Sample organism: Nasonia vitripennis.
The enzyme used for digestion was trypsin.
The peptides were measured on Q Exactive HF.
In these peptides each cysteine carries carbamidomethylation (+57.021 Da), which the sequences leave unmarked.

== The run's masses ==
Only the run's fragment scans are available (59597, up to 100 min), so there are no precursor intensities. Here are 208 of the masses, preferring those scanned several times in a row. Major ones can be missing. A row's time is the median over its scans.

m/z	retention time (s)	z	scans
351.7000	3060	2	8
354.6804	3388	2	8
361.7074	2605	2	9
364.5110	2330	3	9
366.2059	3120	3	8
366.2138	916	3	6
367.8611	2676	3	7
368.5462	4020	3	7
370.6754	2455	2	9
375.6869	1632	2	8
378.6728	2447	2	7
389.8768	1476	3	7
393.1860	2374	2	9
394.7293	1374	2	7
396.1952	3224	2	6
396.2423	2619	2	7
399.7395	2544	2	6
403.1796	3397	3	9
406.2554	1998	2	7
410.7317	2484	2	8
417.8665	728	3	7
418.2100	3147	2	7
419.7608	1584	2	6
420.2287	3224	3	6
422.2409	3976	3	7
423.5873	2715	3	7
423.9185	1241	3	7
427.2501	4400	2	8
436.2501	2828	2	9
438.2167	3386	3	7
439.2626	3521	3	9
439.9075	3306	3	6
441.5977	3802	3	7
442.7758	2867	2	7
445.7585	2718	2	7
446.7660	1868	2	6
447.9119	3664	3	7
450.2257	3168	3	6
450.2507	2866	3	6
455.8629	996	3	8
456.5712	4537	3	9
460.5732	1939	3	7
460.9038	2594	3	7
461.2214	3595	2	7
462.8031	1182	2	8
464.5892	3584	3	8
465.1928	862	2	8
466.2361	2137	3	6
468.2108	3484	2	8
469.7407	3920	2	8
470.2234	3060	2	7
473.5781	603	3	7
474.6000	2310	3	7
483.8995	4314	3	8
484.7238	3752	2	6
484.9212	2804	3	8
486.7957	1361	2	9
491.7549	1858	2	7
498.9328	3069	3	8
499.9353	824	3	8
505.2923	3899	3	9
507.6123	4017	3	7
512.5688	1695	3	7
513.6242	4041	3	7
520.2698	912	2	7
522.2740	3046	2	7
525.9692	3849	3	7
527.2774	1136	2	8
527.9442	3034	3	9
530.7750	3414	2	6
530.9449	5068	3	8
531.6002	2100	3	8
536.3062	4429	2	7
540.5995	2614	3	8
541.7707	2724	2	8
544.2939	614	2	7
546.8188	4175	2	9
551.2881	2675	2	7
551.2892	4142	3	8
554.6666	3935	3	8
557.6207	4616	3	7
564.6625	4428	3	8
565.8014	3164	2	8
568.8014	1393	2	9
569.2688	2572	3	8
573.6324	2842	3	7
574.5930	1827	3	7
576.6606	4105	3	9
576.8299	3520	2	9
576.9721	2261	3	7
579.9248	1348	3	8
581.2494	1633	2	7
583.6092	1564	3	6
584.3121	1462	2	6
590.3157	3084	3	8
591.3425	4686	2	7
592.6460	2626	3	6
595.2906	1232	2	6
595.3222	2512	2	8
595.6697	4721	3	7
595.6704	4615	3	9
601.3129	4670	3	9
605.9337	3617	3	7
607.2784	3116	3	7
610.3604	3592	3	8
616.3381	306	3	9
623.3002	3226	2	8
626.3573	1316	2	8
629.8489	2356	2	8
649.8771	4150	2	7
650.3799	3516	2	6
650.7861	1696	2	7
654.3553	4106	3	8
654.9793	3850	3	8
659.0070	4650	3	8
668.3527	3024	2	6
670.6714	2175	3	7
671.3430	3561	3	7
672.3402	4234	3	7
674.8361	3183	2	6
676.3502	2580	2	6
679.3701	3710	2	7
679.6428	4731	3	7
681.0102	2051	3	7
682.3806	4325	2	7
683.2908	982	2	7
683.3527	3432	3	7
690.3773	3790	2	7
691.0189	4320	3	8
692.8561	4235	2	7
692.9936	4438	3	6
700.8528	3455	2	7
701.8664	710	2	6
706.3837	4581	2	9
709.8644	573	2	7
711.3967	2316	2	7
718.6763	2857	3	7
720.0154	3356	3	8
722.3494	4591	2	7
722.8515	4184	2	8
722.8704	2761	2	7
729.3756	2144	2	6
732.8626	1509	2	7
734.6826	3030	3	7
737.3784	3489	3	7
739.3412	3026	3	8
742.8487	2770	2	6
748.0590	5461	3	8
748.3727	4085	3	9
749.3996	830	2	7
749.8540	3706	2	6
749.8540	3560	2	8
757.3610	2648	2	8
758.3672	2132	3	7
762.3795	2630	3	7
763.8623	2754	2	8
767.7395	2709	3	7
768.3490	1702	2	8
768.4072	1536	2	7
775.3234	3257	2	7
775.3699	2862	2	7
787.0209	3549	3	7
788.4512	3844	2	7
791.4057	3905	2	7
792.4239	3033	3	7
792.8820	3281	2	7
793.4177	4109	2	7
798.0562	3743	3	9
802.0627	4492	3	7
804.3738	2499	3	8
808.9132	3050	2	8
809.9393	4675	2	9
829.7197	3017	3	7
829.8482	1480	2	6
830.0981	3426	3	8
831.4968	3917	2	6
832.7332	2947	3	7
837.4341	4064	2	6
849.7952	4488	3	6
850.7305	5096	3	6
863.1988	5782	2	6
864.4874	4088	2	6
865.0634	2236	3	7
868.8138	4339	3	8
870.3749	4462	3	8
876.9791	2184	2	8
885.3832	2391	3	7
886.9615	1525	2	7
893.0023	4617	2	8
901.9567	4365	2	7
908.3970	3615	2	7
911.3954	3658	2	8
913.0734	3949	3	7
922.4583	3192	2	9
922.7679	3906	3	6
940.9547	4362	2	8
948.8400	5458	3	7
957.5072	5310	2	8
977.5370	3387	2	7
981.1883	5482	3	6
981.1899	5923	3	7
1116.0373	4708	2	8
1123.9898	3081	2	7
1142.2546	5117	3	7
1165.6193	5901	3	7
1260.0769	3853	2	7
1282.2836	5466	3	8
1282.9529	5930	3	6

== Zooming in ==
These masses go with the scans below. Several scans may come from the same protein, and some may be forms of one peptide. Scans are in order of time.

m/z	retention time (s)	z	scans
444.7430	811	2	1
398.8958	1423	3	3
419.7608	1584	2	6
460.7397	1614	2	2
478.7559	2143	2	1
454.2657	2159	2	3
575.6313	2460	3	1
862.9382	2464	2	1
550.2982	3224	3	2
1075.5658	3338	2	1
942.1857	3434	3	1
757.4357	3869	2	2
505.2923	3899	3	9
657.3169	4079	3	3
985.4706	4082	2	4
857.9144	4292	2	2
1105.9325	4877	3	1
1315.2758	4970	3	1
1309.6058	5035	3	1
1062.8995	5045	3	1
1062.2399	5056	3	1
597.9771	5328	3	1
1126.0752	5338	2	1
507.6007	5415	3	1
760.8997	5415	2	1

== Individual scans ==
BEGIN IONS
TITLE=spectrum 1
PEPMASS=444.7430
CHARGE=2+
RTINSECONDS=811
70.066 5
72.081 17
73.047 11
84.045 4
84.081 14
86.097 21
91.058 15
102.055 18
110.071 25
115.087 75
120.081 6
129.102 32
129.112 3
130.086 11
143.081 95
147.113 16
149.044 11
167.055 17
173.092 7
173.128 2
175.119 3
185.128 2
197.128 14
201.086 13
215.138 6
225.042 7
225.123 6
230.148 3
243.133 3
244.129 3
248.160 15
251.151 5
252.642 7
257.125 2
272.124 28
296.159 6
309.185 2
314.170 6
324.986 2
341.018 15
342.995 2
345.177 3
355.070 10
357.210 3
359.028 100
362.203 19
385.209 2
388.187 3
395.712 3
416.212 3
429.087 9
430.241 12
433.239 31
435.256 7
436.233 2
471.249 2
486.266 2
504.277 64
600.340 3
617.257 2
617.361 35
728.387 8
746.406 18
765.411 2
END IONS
Fragment assignments: 84.05 immonium E-H2O | 84.08 immonium K-NH3 | 86.10 immonium L/I | 102.06 immonium E | 115.09 a2 | 129.10 y1-H2O | 130.09 y1-NH3 | 143.08 b2 | 147.11 y1 | 173.09 int. AE-CO | 185.13 int. LA | 201.09 int. AE | 215.14 int. EL-CO | 225.12 int. EL-H2O | 230.15 y2-H2O | 243.13 int. EL | 244.13 a3 | 248.16 y2 | 252.64 y5++ | 257.13 int. AAN | 272.12 b3 | 296.16 int. AEL-H2O | 309.19 y6++ | 314.17 int. AEL | 345.18 y3-NH3 | 357.21 a4 | 362.20 y3 | 385.21 b4 | 416.21 y4-NH3 | 433.24 y4 | 436.23 precursor-NH3++ | 486.27 y5-H2O | 504.28 y5 | 600.34 y6-NH3 | 617.36 y6 | 728.39 y7-H2O | 746.41 y7
Match: AAELAANTK
ID confidence: 99%
Protein: transketolase (100115215, A0A7M7G1J0)

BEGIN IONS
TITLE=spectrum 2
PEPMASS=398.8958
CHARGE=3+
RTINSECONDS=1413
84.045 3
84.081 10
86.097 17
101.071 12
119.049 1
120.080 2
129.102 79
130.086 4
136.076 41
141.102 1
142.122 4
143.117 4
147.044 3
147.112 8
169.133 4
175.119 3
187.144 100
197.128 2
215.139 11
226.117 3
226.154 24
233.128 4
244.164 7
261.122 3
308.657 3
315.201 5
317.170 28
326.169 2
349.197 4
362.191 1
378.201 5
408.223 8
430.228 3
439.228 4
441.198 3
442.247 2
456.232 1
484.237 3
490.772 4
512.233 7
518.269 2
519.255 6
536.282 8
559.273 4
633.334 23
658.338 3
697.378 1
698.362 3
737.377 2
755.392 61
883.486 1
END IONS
Fragment assignments: 84.05 immonium E-H2O | 84.08 immonium K-NH3 | 86.10 immonium L/I | 129.10 y1-H2O | 130.09 y1-NH3 | 147.11 y1 | 187.14 a2 | 197.13 b2-H2O | 215.14 b2 | 226.15 y2-H2O | 244.16 y2 | 315.20 y3 | 326.17 int. PVE | 378.20 y7++ | 430.23 y4 | 441.20 int. PVED | 442.25 y8++ | 490.77 y9++ | 512.23 int. PVEDA | 559.27 y5 | 658.34 y6 | 737.38 y7-H2O | 755.39 y7 | 883.49 y8
Match: TIPKPVEDAPK
ID confidence: 99%
Protein: transketolase (100115215, A0A7M7G1J0)

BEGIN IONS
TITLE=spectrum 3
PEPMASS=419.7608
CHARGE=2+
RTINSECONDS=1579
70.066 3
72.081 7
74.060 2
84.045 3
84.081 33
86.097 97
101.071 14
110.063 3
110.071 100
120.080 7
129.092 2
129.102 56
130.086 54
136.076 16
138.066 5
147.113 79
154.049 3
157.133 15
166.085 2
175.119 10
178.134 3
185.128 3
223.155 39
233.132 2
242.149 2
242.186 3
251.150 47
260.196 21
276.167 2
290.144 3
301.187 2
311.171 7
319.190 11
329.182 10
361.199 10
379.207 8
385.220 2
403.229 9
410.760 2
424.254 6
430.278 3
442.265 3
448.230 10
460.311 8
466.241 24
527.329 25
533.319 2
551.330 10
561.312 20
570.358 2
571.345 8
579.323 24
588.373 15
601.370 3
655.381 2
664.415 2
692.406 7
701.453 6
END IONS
Fragment assignments: 84.05 immonium Q-NH3 | 84.08 immonium K-NH3 | 86.10 immonium L/I | 101.07 immonium Q | 110.07 immonium H | 129.10 y1-H2O | 130.09 y1-NH3 | 147.11 y1 | 223.16 a2 | 242.15 int. LQ | 242.19 y2-H2O | 251.15 b2 | 260.20 y2 | 311.17 int. LQS-H2O | 329.18 int. LQS | 361.20 b3-H2O | 379.21 b3 | 442.27 int. LQSL | 448.23 b4-H2O | 460.31 y4 | 466.24 b4 | 551.33 a5 | 561.31 b5-H2O | 570.36 y5-H2O | 571.35 y5-NH3 | 579.32 b5 | 588.37 y5 | 664.42 a6 | 692.41 b6 | 701.45 y6
Match: HLQSLLK
ID confidence: 99%
Protein: transketolase (100115215, A0A7M7G1J0)

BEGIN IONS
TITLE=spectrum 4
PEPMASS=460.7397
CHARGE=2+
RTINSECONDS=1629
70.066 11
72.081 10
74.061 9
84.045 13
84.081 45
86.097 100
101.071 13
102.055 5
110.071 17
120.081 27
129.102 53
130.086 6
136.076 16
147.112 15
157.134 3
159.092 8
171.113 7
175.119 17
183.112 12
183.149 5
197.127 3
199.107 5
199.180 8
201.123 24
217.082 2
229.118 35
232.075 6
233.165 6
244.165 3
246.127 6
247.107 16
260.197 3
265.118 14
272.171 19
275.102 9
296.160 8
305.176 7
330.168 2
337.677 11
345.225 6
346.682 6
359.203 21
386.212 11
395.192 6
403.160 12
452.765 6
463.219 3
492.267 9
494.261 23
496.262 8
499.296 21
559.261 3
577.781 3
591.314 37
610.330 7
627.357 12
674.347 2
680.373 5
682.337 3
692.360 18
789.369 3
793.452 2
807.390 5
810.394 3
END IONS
Fragment assignments: 70.07 immonium P | 74.06 immonium T | 84.08 immonium K-NH3 | 86.10 immonium L/I | 129.10 y1-H2O | 130.09 y1-NH3 | 136.08 immonium Y | 147.11 y1 | 171.11 int. TP-CO | 199.11 int. TP | 201.12 a2 | 217.08 int. DT | 229.12 b2 | 296.16 y5++ | 330.17 b3 | 337.68 y6-H2O++ | 346.68 y6++ | 395.19 y7-H2O++ | 494.26 y4 | 591.31 y5 | 674.35 y6-H2O | 692.36 y6 | 789.37 y7-H2O | 807.39 y7
Match: LDTPPSYK
ID confidence: 99%
Protein: transketolase (100115215, A0A7M7G1J0)
Probable co-eluting peptide: KVACIGAWHPSR, 3+, precursor 461.24. Ions: 175.12 y1 | 359.20 y3 | 496.26 y4 | 682.34 y5 | 810.39 y7

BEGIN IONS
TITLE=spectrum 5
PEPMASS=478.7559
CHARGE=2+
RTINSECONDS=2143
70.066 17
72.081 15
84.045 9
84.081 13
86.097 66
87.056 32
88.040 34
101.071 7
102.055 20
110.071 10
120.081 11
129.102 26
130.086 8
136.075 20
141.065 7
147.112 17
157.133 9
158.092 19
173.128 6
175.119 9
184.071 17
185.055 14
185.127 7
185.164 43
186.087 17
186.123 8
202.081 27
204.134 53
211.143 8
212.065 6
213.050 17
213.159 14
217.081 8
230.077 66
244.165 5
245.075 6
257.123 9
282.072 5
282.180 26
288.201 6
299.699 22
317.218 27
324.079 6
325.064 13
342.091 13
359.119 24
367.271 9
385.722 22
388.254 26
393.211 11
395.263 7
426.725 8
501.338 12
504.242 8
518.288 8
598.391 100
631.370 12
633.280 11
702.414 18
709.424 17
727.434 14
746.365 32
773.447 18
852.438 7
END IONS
Fragment assignments: 70.07 immonium P | 84.05 immonium E-H2O | 84.08 immonium K-NH3 | 86.10 immonium L/I | 87.06 a1 | 88.04 immonium D | 102.06 immonium E | 129.10 y1-H2O | 130.09 y1-NH3 | 147.11 y1 | 157.13 int. LA-CO | 185.13 int. LA | 186.12 y2-H2O | 202.08 a2 | 204.13 y2 | 211.14 int. PL | 212.07 b2-H2O | 213.05 b2-NH3 | 217.08 int. DE-CO | 230.08 b2 | 245.08 int. DE | 282.18 int. PLA | 299.70 y6++ | 317.22 y3 | 342.09 b3-NH3 | 359.12 b3 | 388.25 y4 | 395.26 int. PLAI | 501.34 y5 | 598.39 y6 | 709.42 y7-H2O | 727.43 y7
Match: NDEPLAIGK
ID confidence: 99%
Protein: transketolase (100115215, A0A7M7G1J0)

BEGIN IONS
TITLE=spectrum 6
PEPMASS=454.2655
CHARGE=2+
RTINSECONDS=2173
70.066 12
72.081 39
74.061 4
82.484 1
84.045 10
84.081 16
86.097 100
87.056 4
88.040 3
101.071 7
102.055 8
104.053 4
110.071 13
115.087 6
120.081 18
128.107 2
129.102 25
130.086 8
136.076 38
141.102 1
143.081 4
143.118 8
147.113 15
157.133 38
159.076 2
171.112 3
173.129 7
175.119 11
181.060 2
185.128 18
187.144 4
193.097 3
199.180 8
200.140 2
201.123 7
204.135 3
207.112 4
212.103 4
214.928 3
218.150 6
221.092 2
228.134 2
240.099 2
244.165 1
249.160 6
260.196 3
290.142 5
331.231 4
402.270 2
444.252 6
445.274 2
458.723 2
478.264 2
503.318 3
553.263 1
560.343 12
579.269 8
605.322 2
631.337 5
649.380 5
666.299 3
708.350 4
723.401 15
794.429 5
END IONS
Fragment assignments: 74.06 immonium T | 84.08 immonium K-NH3 | 86.10 immonium L/I | 129.10 y1-H2O | 130.09 y1-NH3 | 136.08 immonium Y | 147.11 y1 | 157.13 a2 | 159.08 int. GT | 185.13 b2 | 193.10 int. YG-CO | 200.14 y2-H2O | 201.12 y2-NH3 | 218.15 y2 | 221.09 int. YG | 331.23 y3 | 402.27 y4 | 503.32 y5 | 560.34 y6 | 723.40 y7 | 794.43 y8
Match: LAYGTALAK
ID confidence: 99%
Protein: transketolase (100115215, A0A7M7G1J0)

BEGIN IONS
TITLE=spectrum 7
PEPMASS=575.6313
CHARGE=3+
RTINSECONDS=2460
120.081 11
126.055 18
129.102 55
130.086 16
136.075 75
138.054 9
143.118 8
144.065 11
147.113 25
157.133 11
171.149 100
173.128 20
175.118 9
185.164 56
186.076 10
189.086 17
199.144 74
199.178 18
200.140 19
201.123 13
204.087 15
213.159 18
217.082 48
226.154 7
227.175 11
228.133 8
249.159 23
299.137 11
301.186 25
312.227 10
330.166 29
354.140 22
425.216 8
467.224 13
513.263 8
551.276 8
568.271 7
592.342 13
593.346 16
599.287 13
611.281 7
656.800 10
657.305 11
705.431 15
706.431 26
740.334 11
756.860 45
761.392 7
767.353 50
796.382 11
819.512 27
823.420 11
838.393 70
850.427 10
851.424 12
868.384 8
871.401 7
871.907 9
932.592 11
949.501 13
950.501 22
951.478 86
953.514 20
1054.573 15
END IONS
Fragment assignments: 120.08 immonium F | 129.10 y1-H2O | 130.09 y1-NH3 | 147.11 y1 | 185.16 a2 | 213.16 b2 | 330.17 y3-NH3 | 513.26 y9++ | 599.29 y11++ | 656.80 y12++ | 657.31 y12++ isotope | 756.86 y14++ | 796.38 y7
Match: VISLDGDTKNSTFAEK
ID confidence: 90%
Protein: transketolase (100115215, A0A7M7G1J0)

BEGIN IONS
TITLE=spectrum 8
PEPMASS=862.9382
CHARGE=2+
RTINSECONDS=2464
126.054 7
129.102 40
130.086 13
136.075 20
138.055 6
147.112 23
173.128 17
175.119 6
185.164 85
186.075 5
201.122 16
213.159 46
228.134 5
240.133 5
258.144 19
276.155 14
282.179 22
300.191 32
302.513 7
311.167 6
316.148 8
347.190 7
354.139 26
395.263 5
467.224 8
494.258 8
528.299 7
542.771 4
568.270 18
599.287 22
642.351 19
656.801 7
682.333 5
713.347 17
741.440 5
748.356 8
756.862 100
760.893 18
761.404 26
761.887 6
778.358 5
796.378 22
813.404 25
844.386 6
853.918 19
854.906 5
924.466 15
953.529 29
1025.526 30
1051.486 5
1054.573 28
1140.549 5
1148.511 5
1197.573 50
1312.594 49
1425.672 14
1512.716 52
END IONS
The same neutral mass as scan 7, at another charge and at about the same time. The peaks in common include that scan's b2, y1, y7, y11++, y12++ and y14++.
Fragment assignments: 129.10 y1-H2O | 130.09 y1-NH3 | 147.11 y1 | 173.13 int. IS-CO | 185.16 a2 | 201.12 int. IS | 213.16 b2 | 258.14 y2-H2O | 276.16 y2 | 282.18 b3-H2O | 300.19 b3 | 316.15 int. SLD | 347.19 y3 | 395.26 b4-H2O | 494.26 y4 | 528.30 b5 | 599.29 y11++ | 656.80 y12++ | 682.33 y6 | 713.35 y13++ | 748.36 y14-NH3++ | 756.86 y14++ | 778.36 y7-H2O | 796.38 y7 | 813.40 y15++ | 853.92 precursor-H2O++ | 924.47 y8 | 1025.53 y9 | 1140.55 y10 | 1197.57 y11 | 1312.59 y12 | 1425.67 y13 | 1512.72 y14
Match: VISLDGDTKNSTFAEK
ID confidence: 99%
Protein: transketolase (100115215, A0A7M7G1J0)

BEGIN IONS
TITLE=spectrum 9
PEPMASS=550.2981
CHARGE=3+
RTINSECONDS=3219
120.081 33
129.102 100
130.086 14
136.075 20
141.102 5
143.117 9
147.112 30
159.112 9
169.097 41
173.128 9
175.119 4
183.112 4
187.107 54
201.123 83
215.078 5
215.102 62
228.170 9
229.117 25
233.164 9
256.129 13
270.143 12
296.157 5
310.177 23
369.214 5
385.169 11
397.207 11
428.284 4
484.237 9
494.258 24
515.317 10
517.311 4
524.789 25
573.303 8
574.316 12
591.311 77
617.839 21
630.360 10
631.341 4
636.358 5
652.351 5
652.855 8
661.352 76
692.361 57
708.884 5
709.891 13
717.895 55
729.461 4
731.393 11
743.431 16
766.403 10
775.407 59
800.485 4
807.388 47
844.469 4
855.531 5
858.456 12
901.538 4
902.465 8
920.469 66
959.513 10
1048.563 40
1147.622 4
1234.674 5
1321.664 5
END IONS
Relative to scan 4, the neutral mass is about 728.41 Da heavier. The peaks in common include that scan's y1, y4, y5, y5++, y6 and y7.
Fragment assignments: 129.10 y1-H2O | 130.09 y1-NH3 | 136.08 immonium Y | 147.11 y1 | 173.13 int. IS-CO | 183.11 int. IS-H2O | 187.11 a2 | 201.12 int. IS | 215.10 b2 | 228.17 int. VK | 229.12 int. DI | 296.16 y5++ | 310.18 y2 | 397.21 y3 | 428.28 int. SVKL | 484.24 b5-H2O | 494.26 y4 | 524.79 y9++ | 573.30 y5-H2O | 574.32 y10++ | 591.31 y5 | 617.84 y11++ | 652.35 y12-H2O++ | 652.86 y12-H2O++ isotope | 661.35 y12++ | 692.36 y6 | 708.88 y13-H2O++ | 717.90 y13++ | 766.40 y14-H2O++ | 775.41 y14++ | 807.39 y7 | 902.47 y8-H2O | 920.47 y8 | 1048.56 y9 | 1147.62 y10 | 1234.67 y11
Match: VDISSVKLDTPPSYK
ID confidence: 99%
Protein: transketolase (100115215, A0A7M7G1J0)

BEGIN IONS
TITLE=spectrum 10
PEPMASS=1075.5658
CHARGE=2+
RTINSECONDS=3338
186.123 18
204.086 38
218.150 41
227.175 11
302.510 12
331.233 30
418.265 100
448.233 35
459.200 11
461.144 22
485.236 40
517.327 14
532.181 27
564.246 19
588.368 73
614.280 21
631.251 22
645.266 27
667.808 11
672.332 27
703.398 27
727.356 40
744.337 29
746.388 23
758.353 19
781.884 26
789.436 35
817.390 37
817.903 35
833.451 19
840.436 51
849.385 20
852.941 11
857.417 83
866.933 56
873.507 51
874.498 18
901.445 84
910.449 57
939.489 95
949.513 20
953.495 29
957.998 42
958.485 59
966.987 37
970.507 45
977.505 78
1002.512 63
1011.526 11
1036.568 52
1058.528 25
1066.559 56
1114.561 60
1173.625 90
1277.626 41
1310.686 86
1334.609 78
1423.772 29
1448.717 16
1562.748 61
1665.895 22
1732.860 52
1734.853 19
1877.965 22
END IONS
Fragment assignments: 186.12 int. GK | 218.15 y2 | 227.18 int. LL | 331.23 y3 | 418.27 y4 | 485.24 b5 | 517.33 y5 | 588.37 y6 | 614.28 b6 | 703.40 y7 | 727.36 b7 | 781.88 b14++ | 833.45 y15++ | 840.44 b8 | 866.93 b16++ | 873.51 y9 | 901.45 b17-H2O++ | 910.45 b17++ | 939.49 y17++ | 949.51 a9 | 958.00 b18-H2O++ | 958.49 b18-NH3++ | 966.99 b18++ | 977.51 b9 | 1002.51 b19++ | 1036.57 y10 | 1066.56 precursor-H2O++ | 1114.56 b10 | 1173.63 y11 | 1277.63 b11 | 1310.69 y12 | 1423.77 y13 | 1562.75 b14 | 1665.90 y15 | 1732.86 b16 | 1877.97 y17
Match: SGKPDELLHHYGIDAVSIAK
ID confidence: 99%
Protein: transketolase (100115215, A0A7M7G1J0)

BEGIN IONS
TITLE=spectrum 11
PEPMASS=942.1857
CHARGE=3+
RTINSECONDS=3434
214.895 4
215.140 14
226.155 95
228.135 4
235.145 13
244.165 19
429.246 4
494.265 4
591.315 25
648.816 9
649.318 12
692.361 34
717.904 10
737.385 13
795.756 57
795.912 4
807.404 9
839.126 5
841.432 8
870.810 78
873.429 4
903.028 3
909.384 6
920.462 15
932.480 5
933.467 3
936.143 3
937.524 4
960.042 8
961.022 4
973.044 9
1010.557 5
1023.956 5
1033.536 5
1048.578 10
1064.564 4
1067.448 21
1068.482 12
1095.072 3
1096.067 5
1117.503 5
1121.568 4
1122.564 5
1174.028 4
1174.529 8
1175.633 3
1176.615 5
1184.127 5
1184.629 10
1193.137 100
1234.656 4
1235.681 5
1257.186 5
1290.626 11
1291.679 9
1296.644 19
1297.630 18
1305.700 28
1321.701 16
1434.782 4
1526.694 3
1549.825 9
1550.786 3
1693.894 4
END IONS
Relative to scan 9, the neutral mass is about 1175.66 Da heavier. The peaks in common include scan 9's y4, y5, y6, y7, y8, y11 and y13++.
Fragment assignments: 215.14 b2 | 494.27 y4 | 591.32 y5 | 692.36 y6 | 717.90 y13++ | 807.40 y7 | 870.81 y24+++ | 920.46 y8 | 937.52 y17++ | 973.04 y18++ | 1048.58 b10 | 1095.07 y20++ | 1184.13 y22-H2O++ | 1184.63 y22-NH3++ | 1193.14 y22++ | 1234.66 y11 | 1257.19 y23++ | 1305.70 y24++ | 1321.70 y12 | 1434.78 y13 | 1549.83 y14
Match: TIPKPVEDAPKVDISSVKLDTPPSYK
ID confidence: 99%
Protein: transketolase (100115215, A0A7M7G1J0)

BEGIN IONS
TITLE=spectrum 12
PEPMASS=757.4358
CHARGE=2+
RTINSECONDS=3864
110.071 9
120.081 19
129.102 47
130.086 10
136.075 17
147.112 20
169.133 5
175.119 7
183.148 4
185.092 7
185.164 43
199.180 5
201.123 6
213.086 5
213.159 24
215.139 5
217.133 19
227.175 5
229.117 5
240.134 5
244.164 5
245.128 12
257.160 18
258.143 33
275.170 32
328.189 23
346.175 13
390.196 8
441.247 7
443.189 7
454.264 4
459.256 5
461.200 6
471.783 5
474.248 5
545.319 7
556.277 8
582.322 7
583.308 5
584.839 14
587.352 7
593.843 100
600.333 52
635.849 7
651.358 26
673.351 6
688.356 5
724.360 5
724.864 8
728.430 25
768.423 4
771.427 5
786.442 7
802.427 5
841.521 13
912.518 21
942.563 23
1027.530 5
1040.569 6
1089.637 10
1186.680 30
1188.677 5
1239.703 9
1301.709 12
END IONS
Fragment assignments: 120.08 immonium F | 129.10 y1-H2O | 130.09 y1-NH3 | 147.11 y1 | 185.09 int. DP-CO | 185.16 a2 | 201.12 int. LD-CO | 213.09 int. DP | 213.16 b2 | 215.14 int. TI | 217.13 int. PF-CO | 229.12 int. LD | 245.13 int. PF | 257.16 y2-H2O | 258.14 y2-NH3 | 275.17 y2 | 328.19 b3 | 346.18 int. PFT | 390.20 y3 | 454.26 int. KPID | 461.20 int. DPFT | 471.78 y8++ | 545.32 y9++ | 582.32 y5-H2O | 583.31 y5-NH3 | 584.84 y10-H2O++ | 587.35 int. PFTIK | 593.84 y10++ | 600.33 y5 | 651.36 y11++ | 673.35 b6 | 728.43 y6 | 768.42 b7-H2O | 786.44 b7 | 841.52 y7 | 942.56 y8 | 1089.64 y9 | 1186.68 y10 | 1239.70 b11 | 1301.71 y11
Match: VLDPFTIKPIDQK
ID confidence: 99%
Protein: transketolase (100115215, A0A7M7G1J0)

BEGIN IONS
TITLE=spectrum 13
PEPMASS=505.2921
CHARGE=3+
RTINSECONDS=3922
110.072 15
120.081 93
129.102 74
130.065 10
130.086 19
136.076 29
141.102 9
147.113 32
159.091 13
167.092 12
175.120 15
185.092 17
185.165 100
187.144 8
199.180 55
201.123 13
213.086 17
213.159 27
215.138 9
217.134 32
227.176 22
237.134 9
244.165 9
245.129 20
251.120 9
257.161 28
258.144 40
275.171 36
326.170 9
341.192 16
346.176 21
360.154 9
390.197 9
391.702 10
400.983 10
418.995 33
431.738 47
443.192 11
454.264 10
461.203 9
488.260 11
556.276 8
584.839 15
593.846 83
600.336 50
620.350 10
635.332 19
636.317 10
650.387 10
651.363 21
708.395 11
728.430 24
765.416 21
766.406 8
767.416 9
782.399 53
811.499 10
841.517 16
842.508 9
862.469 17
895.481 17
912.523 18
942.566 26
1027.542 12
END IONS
Same neutral mass as scan 12, in a different charge state. Shared peaks include that scan's y2, y3, y5, y6, y7, y8, y10++ and y11++.
Fragment assignments: 120.08 immonium F | 129.10 y1-H2O | 130.09 y1-NH3 | 147.11 y1 | 185.09 int. DP-CO | 185.17 a2 | 187.14 int. TI-CO | 213.09 int. DP | 213.16 b2 | 215.14 int. TI | 217.13 int. PF-CO | 245.13 int. PF | 257.16 y2-H2O | 258.14 y2-NH3 | 275.17 y2 | 326.17 int. LDP | 346.18 int. PFT | 360.15 int. DPF | 390.20 y3 | 454.26 int. KPID | 461.20 int. DPFT | 584.84 y10-H2O++ | 593.85 y10++ | 600.34 y5 | 620.35 b11++ | 651.36 y11++ | 728.43 y6 | 841.52 y7 | 942.57 y8
Match: VLDPFTIKPIDQK
ID confidence: 99%
Protein: transketolase (100115215, A0A7M7G1J0)

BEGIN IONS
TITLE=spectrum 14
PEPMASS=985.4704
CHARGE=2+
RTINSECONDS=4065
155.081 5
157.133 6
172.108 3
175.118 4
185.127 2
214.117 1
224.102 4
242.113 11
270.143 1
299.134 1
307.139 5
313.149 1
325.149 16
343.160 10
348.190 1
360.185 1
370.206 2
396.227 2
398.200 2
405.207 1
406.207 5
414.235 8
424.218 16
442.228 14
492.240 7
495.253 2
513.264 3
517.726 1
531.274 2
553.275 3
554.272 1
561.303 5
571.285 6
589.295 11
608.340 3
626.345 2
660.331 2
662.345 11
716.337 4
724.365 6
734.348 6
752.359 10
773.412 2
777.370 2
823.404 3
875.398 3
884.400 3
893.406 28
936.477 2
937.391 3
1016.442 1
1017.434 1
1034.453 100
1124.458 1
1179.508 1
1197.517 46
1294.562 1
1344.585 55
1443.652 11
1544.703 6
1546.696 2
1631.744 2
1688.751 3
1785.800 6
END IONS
Fragment assignments: 155.08 int. PG | 157.13 a2 | 175.12 y1 | 185.13 b2 | 224.10 int. PGS-H2O | 242.11 int. PGS | 343.16 int. PGST | 348.19 int. TVF | 405.21 y3 | 442.23 int. PGSTV | 492.24 y4 | 517.73 y9++ | 589.30 int. PGSTVF | 608.34 b7-H2O | 626.35 b7 | 662.35 y6 | 773.41 b8 | 777.37 y7 | 884.40 y16-H2O++ | 893.41 y16++ | 936.48 b9 | 937.39 y8 | 1016.44 y9-H2O | 1017.43 y9-NH3 | 1034.45 y9 | 1179.51 y10-H2O | 1197.52 y10 | 1344.59 y11 | 1443.65 y12 | 1544.70 y13 | 1631.74 y14 | 1688.75 y15 | 1785.80 y16
Match: AIPGSTVFYPCDAVSTER
ID confidence: 99%
Protein: transketolase (100115215, A0A7M7G1J0)

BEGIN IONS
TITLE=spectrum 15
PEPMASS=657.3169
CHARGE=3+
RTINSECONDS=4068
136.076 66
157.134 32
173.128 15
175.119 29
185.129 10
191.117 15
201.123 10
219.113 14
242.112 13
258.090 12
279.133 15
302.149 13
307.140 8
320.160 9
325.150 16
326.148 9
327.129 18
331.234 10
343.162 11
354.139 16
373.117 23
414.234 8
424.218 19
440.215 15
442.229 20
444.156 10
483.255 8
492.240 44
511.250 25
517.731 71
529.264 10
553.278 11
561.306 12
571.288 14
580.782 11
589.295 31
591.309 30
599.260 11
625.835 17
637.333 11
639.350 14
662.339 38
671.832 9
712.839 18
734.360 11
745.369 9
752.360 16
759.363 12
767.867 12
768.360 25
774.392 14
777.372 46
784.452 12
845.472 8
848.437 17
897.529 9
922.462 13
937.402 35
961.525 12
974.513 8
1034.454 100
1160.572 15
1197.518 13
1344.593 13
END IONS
The same neutral mass as scan 14, at another charge and at about the same time. The peaks in common include scan 14's y4, y6, y7, y8, y9, y9++, y10 and y11.
Fragment assignments: 136.08 immonium Y | 157.13 a2 | 173.13 int. TV-CO | 175.12 y1 | 185.13 b2 | 201.12 int. TV | 242.11 int. PGS | 258.09 int. PC | 343.16 int. PGST | 373.12 int. PCD | 442.23 int. PGSTV | 444.16 int. PCDA | 492.24 y4 | 517.73 y9++ | 589.30 int. PGSTVF | 591.31 y5 | 599.26 y10++ | 662.34 y6 | 759.36 y7-H2O | 777.37 y7 | 937.40 y8 | 1034.45 y9 | 1197.52 y10 | 1344.59 y11
Match: AIPGSTVFYPCDAVSTER
ID confidence: 99%
Protein: transketolase (100115215, A0A7M7G1J0)

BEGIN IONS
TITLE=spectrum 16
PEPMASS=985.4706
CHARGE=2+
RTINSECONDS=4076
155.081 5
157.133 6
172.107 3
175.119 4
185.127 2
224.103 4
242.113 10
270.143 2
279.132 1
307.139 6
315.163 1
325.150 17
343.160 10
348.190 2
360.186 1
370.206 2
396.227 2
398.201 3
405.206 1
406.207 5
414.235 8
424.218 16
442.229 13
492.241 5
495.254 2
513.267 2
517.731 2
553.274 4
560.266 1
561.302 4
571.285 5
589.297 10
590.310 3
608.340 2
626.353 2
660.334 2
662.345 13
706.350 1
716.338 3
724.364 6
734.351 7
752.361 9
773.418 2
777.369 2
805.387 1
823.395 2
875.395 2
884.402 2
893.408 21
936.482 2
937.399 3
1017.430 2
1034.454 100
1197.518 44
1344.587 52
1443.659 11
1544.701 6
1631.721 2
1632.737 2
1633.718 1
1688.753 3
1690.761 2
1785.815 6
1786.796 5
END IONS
Same precursor as scan 14 and at about the same time. Recurring here: that scan's y10, y11, y12, y13, y14, y15, y16 and y16++.
Fragment assignments: 155.08 int. PG | 157.13 a2 | 175.12 y1 | 185.13 b2 | 224.10 int. PGS-H2O | 242.11 int. PGS | 343.16 int. PGST | 348.19 int. TVF | 405.21 y3 | 442.23 int. PGSTV | 492.24 y4 | 517.73 y9++ | 589.30 int. PGSTVF | 608.34 b7-H2O | 626.35 b7 | 662.35 y6 | 773.42 b8 | 777.37 y7 | 884.40 y16-H2O++ | 893.41 y16++ | 936.48 b9 | 937.40 y8 | 1017.43 y9-NH3 | 1034.45 y9 | 1197.52 y10 | 1344.59 y11 | 1443.66 y12 | 1544.70 y13 | 1631.72 y14 | 1632.74 y14 isotope | 1688.75 y15 | 1785.82 y16
Match: AIPGSTVFYPCDAVSTER
ID confidence: 99%
Protein: transketolase (100115215, A0A7M7G1J0)

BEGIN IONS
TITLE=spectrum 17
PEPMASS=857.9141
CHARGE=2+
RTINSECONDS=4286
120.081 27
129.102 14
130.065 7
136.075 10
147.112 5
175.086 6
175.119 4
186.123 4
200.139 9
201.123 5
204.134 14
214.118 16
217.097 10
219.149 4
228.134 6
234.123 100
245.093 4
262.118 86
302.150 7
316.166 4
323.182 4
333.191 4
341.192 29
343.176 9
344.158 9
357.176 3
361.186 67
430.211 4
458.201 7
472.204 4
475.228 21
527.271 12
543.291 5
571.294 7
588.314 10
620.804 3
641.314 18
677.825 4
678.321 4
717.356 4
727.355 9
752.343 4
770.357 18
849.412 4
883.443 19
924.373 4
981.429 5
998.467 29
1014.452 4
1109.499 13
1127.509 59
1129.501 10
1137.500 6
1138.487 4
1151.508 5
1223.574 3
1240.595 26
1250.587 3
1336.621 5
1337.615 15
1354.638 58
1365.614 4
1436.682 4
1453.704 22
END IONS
Fragment assignments: 120.08 immonium F | 129.10 y1-H2O | 147.11 y1 | 186.12 y2-H2O | 200.14 int. NI-CO | 204.13 y2 | 214.12 int. VN | 228.13 int. NI | 234.12 a2 | 245.09 b2-NH3 | 262.12 b2 | 323.18 y3-H2O | 333.19 a3 | 341.19 y3 | 343.18 b3-H2O | 344.16 b3-NH3 | 357.18 int. NIE | 361.19 b3 | 458.20 b4-NH3 | 472.20 int. NIED | 475.23 b4 | 527.27 y4 | 588.31 b5 | 620.80 y10++ | 641.31 y5 | 677.83 y11++ | 678.32 y11++ isotope | 717.36 b6 | 727.36 y12++ | 752.34 y6-H2O | 770.36 y6 | 883.44 y7 | 998.47 y8 | 1109.50 y9-H2O | 1127.51 y9 | 1223.57 y10-NH3 | 1240.60 y10 | 1336.62 y11-H2O | 1337.62 y11-NH3 | 1354.64 y11 | 1436.68 y12-NH3 | 1453.70 y12
Match: NFVNIEDLENWHGK
ID confidence: 99%
Protein: transketolase (100115215, A0A7M7G1J0)

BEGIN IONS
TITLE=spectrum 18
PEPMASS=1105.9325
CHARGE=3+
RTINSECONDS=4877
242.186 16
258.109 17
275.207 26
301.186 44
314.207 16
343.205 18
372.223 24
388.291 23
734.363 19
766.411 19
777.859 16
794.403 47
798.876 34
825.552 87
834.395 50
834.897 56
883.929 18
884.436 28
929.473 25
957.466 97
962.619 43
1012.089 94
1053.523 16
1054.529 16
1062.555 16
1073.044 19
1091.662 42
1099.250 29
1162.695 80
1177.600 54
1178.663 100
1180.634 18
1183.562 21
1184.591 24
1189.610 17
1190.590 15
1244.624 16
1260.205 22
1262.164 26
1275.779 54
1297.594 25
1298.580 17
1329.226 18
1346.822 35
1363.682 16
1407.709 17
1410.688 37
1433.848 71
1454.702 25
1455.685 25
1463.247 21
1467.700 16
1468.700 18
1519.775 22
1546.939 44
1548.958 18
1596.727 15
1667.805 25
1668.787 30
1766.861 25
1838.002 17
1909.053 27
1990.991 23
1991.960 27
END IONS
Fragment assignments: 242.19 int. LK | 258.11 int. GEA | 275.21 y2 | 314.21 b3 | 388.29 y3 | 734.36 b14++ | 766.41 a7 | 794.40 b7 | 798.88 b15++ | 825.55 y7 | 834.40 b16++ | 834.90 b16++ isotope | 883.93 b17++ | 884.44 b17++ isotope | 929.47 a8 | 957.47 b8 | 962.62 y8 | 1054.53 b9 | 1091.66 y9 | 1099.25 precursor-NH3+++ | 1162.70 y10 | 1178.66 y23++ | 1183.56 b10 | 1244.62 b24++ | 1260.21 y24++ | 1275.78 y11 | 1297.59 b12 | 1346.82 y12 | 1410.69 b13 | 1433.85 y13 | 1463.25 b28++ | 1467.70 b14 | 1468.70 b14 isotope | 1519.78 b29++ | 1546.94 y14 | 1596.73 b15 | 1667.81 b16 | 1766.86 b17
Match: IVTVEDHYPEGGLGEAVLSAIAEHPNLILKK via the M+3 peak
ID confidence: 99%
Protein: transketolase (100115215, A0A7M7G1J0)

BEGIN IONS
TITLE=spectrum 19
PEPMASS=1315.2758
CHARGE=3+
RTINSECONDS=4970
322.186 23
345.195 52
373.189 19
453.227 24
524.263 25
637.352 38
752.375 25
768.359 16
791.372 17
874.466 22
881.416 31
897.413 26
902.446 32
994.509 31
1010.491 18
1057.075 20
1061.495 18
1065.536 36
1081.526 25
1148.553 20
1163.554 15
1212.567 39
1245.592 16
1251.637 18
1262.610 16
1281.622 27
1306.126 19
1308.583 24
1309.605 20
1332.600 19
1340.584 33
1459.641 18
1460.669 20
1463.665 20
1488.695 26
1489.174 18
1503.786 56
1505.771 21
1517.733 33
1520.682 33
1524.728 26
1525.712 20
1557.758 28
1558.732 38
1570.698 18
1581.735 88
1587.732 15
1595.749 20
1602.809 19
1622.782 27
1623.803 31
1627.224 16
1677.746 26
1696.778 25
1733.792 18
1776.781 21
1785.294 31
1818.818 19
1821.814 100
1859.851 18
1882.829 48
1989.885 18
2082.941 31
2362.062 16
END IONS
Fragment assignments: 322.19 y2 | 345.20 a4 | 373.19 b4 | 453.23 y3 | 524.26 y4 | 637.35 y5 | 752.38 y6 | 791.37 y14++ | 881.42 y7 | 902.45 b9 | 994.51 y8 | 1065.54 y9 | 1163.55 b11 | 1212.57 y10 | 1245.59 b12-NH3 | 1262.61 b12 | 1308.58 precursor-H2O+++ | 1340.58 y25++ | 1463.67 y27++ | 1517.73 y14-CH4SO | 1520.68 y28++ | 1524.73 y13 | 1525.71 b15-H2O | 1581.74 y14 | 1627.22 y30++ | 1677.75 y31++ | 1696.78 y15 | 1776.78 y33-NH3++ | 1785.29 y33++ | 1818.82 y17-CH4SO | 1859.85 b18 | 1882.83 y17 | 2082.94 y19
Match: MGAISQTNVNFVGSHCGVSIGEDGPSQM(ox)ALEDLAMFR via the M+2 peak
ID confidence: 99%
Protein: transketolase (100115215, A0A7M7G1J0)

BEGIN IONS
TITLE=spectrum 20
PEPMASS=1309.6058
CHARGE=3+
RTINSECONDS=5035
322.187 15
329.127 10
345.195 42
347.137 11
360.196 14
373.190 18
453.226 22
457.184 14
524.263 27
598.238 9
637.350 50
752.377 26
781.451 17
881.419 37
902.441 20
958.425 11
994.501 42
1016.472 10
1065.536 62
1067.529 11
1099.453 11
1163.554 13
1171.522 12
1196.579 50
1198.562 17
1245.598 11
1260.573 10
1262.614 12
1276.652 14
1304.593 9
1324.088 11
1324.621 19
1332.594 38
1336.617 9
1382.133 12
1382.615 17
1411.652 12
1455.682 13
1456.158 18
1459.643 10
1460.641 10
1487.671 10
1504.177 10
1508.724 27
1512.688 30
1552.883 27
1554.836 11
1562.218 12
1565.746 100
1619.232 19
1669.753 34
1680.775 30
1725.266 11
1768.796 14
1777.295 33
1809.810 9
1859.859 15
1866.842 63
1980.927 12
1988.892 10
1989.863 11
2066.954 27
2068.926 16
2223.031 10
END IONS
Fragment assignments: 322.19 y2 | 329.13 int. SQM-H2O | 345.20 a4 | 347.14 int. SQM | 373.19 b4 | 453.23 y3 | 524.26 y4 | 637.35 y5 | 752.38 y6 | 881.42 y7 | 902.44 b9 | 994.50 y8 | 1016.47 b10 | 1065.54 y9 | 1163.55 b11 | 1196.58 y10 | 1245.60 b12-NH3 | 1260.57 y23++ | 1262.61 b12 | 1324.09 y25-NH3++ | 1324.62 y11 | 1332.59 y25++ | 1382.13 y26++ | 1411.65 y12 | 1455.68 y27++ | 1504.18 y28-NH3++ | 1508.72 y13 | 1512.69 y28++ | 1562.22 y29++ | 1565.75 y14 | 1619.23 y30++ | 1669.75 y31++ | 1680.78 y15 | 1725.27 y32-NH3++ | 1768.80 y33-NH3++ | 1777.30 y33++ | 1809.81 y16 | 1859.86 b18 | 1866.84 y17 | 2066.95 y19 | 2223.03 y21
Match: MGAISQTNVNFVGSHCGVSIGEDGPSQMALEDLAMFR via the M+1 peak
ID confidence: 99%
Protein: transketolase (100115215, A0A7M7G1J0)

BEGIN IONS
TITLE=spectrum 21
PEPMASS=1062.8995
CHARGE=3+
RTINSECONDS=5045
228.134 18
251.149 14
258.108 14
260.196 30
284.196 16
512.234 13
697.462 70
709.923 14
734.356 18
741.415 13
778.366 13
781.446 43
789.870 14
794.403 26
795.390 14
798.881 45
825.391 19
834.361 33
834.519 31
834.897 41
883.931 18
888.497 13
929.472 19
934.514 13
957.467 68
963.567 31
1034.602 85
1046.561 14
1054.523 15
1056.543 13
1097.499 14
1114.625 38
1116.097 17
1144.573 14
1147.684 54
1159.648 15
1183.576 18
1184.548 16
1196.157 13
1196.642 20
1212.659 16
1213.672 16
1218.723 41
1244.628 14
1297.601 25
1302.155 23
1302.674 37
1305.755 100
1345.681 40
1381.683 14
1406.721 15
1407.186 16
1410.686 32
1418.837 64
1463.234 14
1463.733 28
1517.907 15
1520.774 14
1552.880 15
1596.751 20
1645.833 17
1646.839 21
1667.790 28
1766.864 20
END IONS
Fragment assignments: 228.13 int. NL | 258.11 int. GEA | 260.20 y2 | 284.20 int. AVL | 697.46 y6 | 709.92 y13++ | 734.36 b14++ | 789.87 b15-H2O++ | 794.40 b7 | 798.88 b15++ | 825.39 b16-H2O++ | 834.52 y7 | 883.93 b17++ | 929.47 a8 | 957.47 b8 | 963.57 y8 | 1034.60 y9 | 1054.52 b9 | 1114.63 y22++ | 1147.68 y10 | 1183.58 b10 | 1196.16 y23++ | 1218.72 y11 | 1244.63 b24++ | 1297.60 b12 | 1305.76 y12 | 1406.72 b27++ | 1410.69 b13 | 1418.84 y13 | 1463.23 b28++ | 1463.73 b28++ isotope | 1517.91 y14 | 1596.75 b15 | 1667.79 b16 | 1766.86 b17
Match: IVTVEDHYPEGGLGEAVLSAIAEHPNLILK via the M+2 peak
ID confidence: 99%
Protein: transketolase (100115215, A0A7M7G1J0)

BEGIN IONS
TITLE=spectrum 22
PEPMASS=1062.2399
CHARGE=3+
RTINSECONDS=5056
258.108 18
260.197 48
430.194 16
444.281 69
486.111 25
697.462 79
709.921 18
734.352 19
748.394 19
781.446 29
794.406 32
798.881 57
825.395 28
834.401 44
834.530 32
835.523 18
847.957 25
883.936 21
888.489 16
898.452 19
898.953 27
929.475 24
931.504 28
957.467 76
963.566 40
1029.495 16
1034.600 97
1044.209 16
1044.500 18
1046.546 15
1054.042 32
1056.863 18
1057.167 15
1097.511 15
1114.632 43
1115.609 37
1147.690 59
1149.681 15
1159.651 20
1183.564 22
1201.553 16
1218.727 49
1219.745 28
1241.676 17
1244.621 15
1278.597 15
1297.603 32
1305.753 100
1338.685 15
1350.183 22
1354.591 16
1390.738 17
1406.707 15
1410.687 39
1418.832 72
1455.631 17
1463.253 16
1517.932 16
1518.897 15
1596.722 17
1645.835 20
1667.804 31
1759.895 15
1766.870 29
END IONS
Fragment assignments: 258.11 int. GEA | 260.20 y2 | 697.46 y6 | 709.92 y13++ | 734.35 b14++ | 794.41 b7 | 798.88 b15++ | 825.40 b16-H2O++ | 834.40 b16++ | 834.53 y7 | 883.94 b17++ | 929.48 a8 | 957.47 b8 | 963.57 y8 | 1034.60 y9 | 1114.63 y22++ | 1147.69 y10 | 1183.56 b10 | 1218.73 y11 | 1244.62 b24++ | 1297.60 b12 | 1305.75 y12 | 1350.18 b26++ | 1406.71 b27++ | 1410.69 b13 | 1418.83 y13 | 1463.25 b28++ | 1517.93 y14 | 1667.80 b16 | 1766.87 b17
Match: IVTVEDHYPEGGLGEAVLSAIAEHPNLILK
ID confidence: 99%
Protein: transketolase (100115215, A0A7M7G1J0)

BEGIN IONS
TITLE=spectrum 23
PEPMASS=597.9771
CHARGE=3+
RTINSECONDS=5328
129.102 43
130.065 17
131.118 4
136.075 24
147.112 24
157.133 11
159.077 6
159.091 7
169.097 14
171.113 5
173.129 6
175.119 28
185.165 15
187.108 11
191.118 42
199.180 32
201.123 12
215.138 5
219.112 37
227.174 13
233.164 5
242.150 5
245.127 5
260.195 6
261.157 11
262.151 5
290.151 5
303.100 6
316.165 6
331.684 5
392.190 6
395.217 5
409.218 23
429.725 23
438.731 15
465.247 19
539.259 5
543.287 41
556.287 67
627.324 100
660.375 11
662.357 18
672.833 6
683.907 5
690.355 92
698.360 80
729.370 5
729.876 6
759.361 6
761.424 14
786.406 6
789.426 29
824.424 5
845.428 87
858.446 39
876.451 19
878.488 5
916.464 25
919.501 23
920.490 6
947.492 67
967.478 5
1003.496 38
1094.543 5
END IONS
Fragment assignments: 159.08 int. SA | 169.10 int. VS-H2O | 171.11 int. VA | 173.13 int. TV-CO | 175.12 y1 | 187.11 int. VS | 191.12 int. AF-CO | 201.12 int. TV | 219.11 int. AF | 245.13 y2-NH3 | 262.15 y2 | 290.15 int. AFA | 392.19 y3-NH3 | 395.22 b7++ | 409.22 y3 | 429.73 b8-H2O++ | 438.73 b8++ | 465.25 b9-H2O++ | 539.26 y4-NH3 | 543.29 b5 | 556.29 y4 | 627.32 y5 | 662.36 a6 | 690.36 b6 | 698.36 y6 | 761.42 a7 | 789.43 b7 | 845.43 y7 | 858.45 b8-H2O | 876.45 b8 | 916.46 y8 | 919.50 a9 | 947.49 b9 | 1003.50 y9
Match: DRTVAFVSAFAAFFSR
ID confidence: 99%
Protein: transketolase (100115215, A0A7M7G1J0)

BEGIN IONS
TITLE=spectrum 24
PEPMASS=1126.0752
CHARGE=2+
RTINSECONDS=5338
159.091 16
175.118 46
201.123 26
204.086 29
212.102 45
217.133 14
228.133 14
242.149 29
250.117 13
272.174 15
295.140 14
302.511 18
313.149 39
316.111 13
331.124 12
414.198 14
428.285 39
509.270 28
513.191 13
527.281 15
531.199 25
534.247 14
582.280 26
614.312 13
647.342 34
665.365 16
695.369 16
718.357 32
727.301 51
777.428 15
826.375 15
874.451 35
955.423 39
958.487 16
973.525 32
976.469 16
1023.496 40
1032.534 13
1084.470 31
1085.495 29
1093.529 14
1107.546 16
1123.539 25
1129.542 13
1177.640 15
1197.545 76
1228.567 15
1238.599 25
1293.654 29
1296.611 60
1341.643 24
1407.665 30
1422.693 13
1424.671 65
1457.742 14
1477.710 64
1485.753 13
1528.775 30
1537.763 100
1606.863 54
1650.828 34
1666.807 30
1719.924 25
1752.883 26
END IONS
Fragment assignments: 295.14 int. PNT-H2O | 313.15 int. PNT | 414.20 int. PNTT | 527.28 int. PNTTI | 582.28 b6-H2O | 695.37 b7-H2O | 727.30 y5 | 826.38 y6 | 955.42 y7 | 1023.50 y17-H2O++ | 1032.53 y17++ | 1084.47 y8 | 1197.55 y9 | 1296.61 y10 | 1407.67 y11-NH3 | 1424.67 y11 | 1537.76 y12 | 1650.83 y13 | 1666.81 b15-NH3
Match: VSPNTTIIQVLEEVCQEYK via the M+1 peak
ID confidence: 90%
Protein: Tether containing UBX domain for GLUT4 (100113923, A0A7M7H6K3)

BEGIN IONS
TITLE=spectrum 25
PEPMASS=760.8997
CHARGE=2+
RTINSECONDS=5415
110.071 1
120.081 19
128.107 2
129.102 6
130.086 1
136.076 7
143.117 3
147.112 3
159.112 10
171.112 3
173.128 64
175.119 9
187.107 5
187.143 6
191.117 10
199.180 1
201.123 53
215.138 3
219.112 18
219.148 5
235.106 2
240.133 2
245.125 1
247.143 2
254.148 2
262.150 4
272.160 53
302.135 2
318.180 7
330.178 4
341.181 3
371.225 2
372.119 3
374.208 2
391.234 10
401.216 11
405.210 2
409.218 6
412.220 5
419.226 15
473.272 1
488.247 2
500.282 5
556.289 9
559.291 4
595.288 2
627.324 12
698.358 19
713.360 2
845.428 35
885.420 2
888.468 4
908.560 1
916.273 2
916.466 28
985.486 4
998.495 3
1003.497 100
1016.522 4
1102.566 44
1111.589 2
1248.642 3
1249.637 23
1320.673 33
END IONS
Relative to scan 23, this peptide measures about 271.12 Da lighter. Shared peaks include scan 23's y2, y3, y4, y5, y6, y7, y8 and y9. Moved by the same mass: that scan's b5 to 272.16 (b3 here), b6 to 419.23 (b4 here).
Fragment assignments: 120.08 immonium F | 143.12 int. VA-CO | 159.11 int. VS-CO | 171.11 int. VA | 173.13 a2 | 175.12 y1 | 187.11 int. VS | 191.12 int. AF-CO | 201.12 b2 | 219.11 int. AF | 219.15 int. FV-CO | 235.11 int. FS | 245.13 y2-NH3 | 247.14 int. FV | 254.15 b3-H2O | 262.15 y2 | 272.16 b3 | 318.18 int. VAF | 391.23 a4 | 401.22 b4-H2O | 405.21 int. AFVS | 409.22 y3 | 419.23 b4 | 500.28 b5-H2O | 556.29 y4 | 627.32 y5 | 698.36 y6 | 845.43 y7 | 916.47 y8 | 985.49 y9-H2O | 1003.50 y9 | 1102.57 y10 | 1249.64 y11 | 1320.67 y12
Match: TVAFVSAFAAFFSR
ID confidence: 99%
Protein: transketolase (100115215, A0A7M7G1J0)

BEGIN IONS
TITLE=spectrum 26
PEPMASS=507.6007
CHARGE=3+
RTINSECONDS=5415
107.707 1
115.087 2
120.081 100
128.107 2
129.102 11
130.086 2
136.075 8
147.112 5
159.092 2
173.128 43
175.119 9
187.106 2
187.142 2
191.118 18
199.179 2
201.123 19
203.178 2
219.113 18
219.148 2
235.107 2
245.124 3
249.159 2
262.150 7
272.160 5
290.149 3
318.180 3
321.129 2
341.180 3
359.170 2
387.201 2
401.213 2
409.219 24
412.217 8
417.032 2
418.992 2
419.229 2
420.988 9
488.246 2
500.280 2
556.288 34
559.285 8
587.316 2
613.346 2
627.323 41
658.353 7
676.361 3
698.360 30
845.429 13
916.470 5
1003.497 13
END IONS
Same neutral mass as scan 25, in a different charge state and at about the same time. Shared peaks include scan 25's y2, y3, y4, y5, y6, y7, y8 and y9.
Fragment assignments: 120.08 immonium F | 173.13 a2 | 175.12 y1 | 187.11 int. VS | 191.12 int. AF-CO | 201.12 b2 | 219.11 int. AF | 235.11 int. FS | 245.12 y2-NH3 | 262.15 y2 | 272.16 b3 | 290.15 int. AFA | 318.18 int. VAF | 401.21 b4-H2O | 409.22 y3 | 419.23 b4 | 556.29 y4 | 587.32 b6-H2O | 627.32 y5 | 658.35 b7-H2O | 676.36 b7 | 698.36 y6 | 845.43 y7 | 916.47 y8 | 1003.50 y9
Match: TVAFVSAFAAFFSR
ID confidence: 99%
Protein: transketolase (100115215, A0A7M7G1J0)

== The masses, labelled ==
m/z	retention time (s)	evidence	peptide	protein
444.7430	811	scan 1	AAELAANTK	transketolase (A0A7M7G1J0)
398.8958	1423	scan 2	TIPKPVEDAPK	transketolase (A0A7M7G1J0)
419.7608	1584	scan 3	HLQSLLK	transketolase (A0A7M7G1J0)
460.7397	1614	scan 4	LDTPPSYK	transketolase (A0A7M7G1J0)
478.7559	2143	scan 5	NDEPLAIGK	transketolase (A0A7M7G1J0)
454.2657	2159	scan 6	LAYGTALAK	transketolase (A0A7M7G1J0)
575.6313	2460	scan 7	VISLDGDTKNSTFAEK	transketolase (A0A7M7G1J0)
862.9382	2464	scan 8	VISLDGDTKNSTFAEK	transketolase (A0A7M7G1J0)
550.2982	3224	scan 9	VDISSVKLDTPPSYK	transketolase (A0A7M7G1J0)
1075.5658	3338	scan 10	SGKPDELLHHYGIDAVSIAK	transketolase (A0A7M7G1J0)
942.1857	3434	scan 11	TIPKPVEDAPKVDISSVKLDTPPSYK	transketolase (A0A7M7G1J0)
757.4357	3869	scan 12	VLDPFTIKPIDQK	transketolase (A0A7M7G1J0)
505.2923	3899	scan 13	VLDPFTIKPIDQK	transketolase (A0A7M7G1J0)
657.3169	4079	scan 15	AIPGSTVFYPCDAVSTER	transketolase (A0A7M7G1J0)
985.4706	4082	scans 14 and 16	AIPGSTVFYPCDAVSTER	transketolase (A0A7M7G1J0)
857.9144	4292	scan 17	NFVNIEDLENWHGK	transketolase (A0A7M7G1J0)
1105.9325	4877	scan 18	IVTVEDHYPEGGLGEAVLSAIAEHPNLILKK via the M+3 peak	transketolase (A0A7M7G1J0)
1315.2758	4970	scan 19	MGAISQTNVNFVGSHCGVSIGEDGPSQM(ox)ALEDLAMFR via the M+2 peak	transketolase (A0A7M7G1J0)
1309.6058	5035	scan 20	MGAISQTNVNFVGSHCGVSIGEDGPSQMALEDLAMFR via the M+1 peak	transketolase (A0A7M7G1J0)
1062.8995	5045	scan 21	IVTVEDHYPEGGLGEAVLSAIAEHPNLILK via the M+2 peak	transketolase (A0A7M7G1J0)
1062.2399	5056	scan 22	IVTVEDHYPEGGLGEAVLSAIAEHPNLILK	transketolase (A0A7M7G1J0)
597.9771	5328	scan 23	DRTVAFVSAFAAFFSR	transketolase (A0A7M7G1J0)
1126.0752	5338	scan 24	VSPNTTIIQVLEEVCQEYK via the M+1 peak	Tether containing UBX domain for GLUT4 (A0A7M7H6K3)
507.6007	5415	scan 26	TVAFVSAFAAFFSR	transketolase (A0A7M7G1J0)
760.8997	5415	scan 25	TVAFVSAFAAFFSR	transketolase (A0A7M7G1J0)

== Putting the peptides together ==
- Scans 1, 2, 3, 4, 5, 6, 7, 8, 9, 10, 11, 12, 13, 14, 15, 16, 17, 18, 19, 20, 21, 22, 23, 25 and 26: 18 peptides of transketolase (100115215, A0A7M7G1J0). These scans cover residues 250-263, 276-282, 290-315, 324-332, 340-355, 385-400, 407-470, 488-496, 536-548, 561-591 and 600-619 of its 627 residues.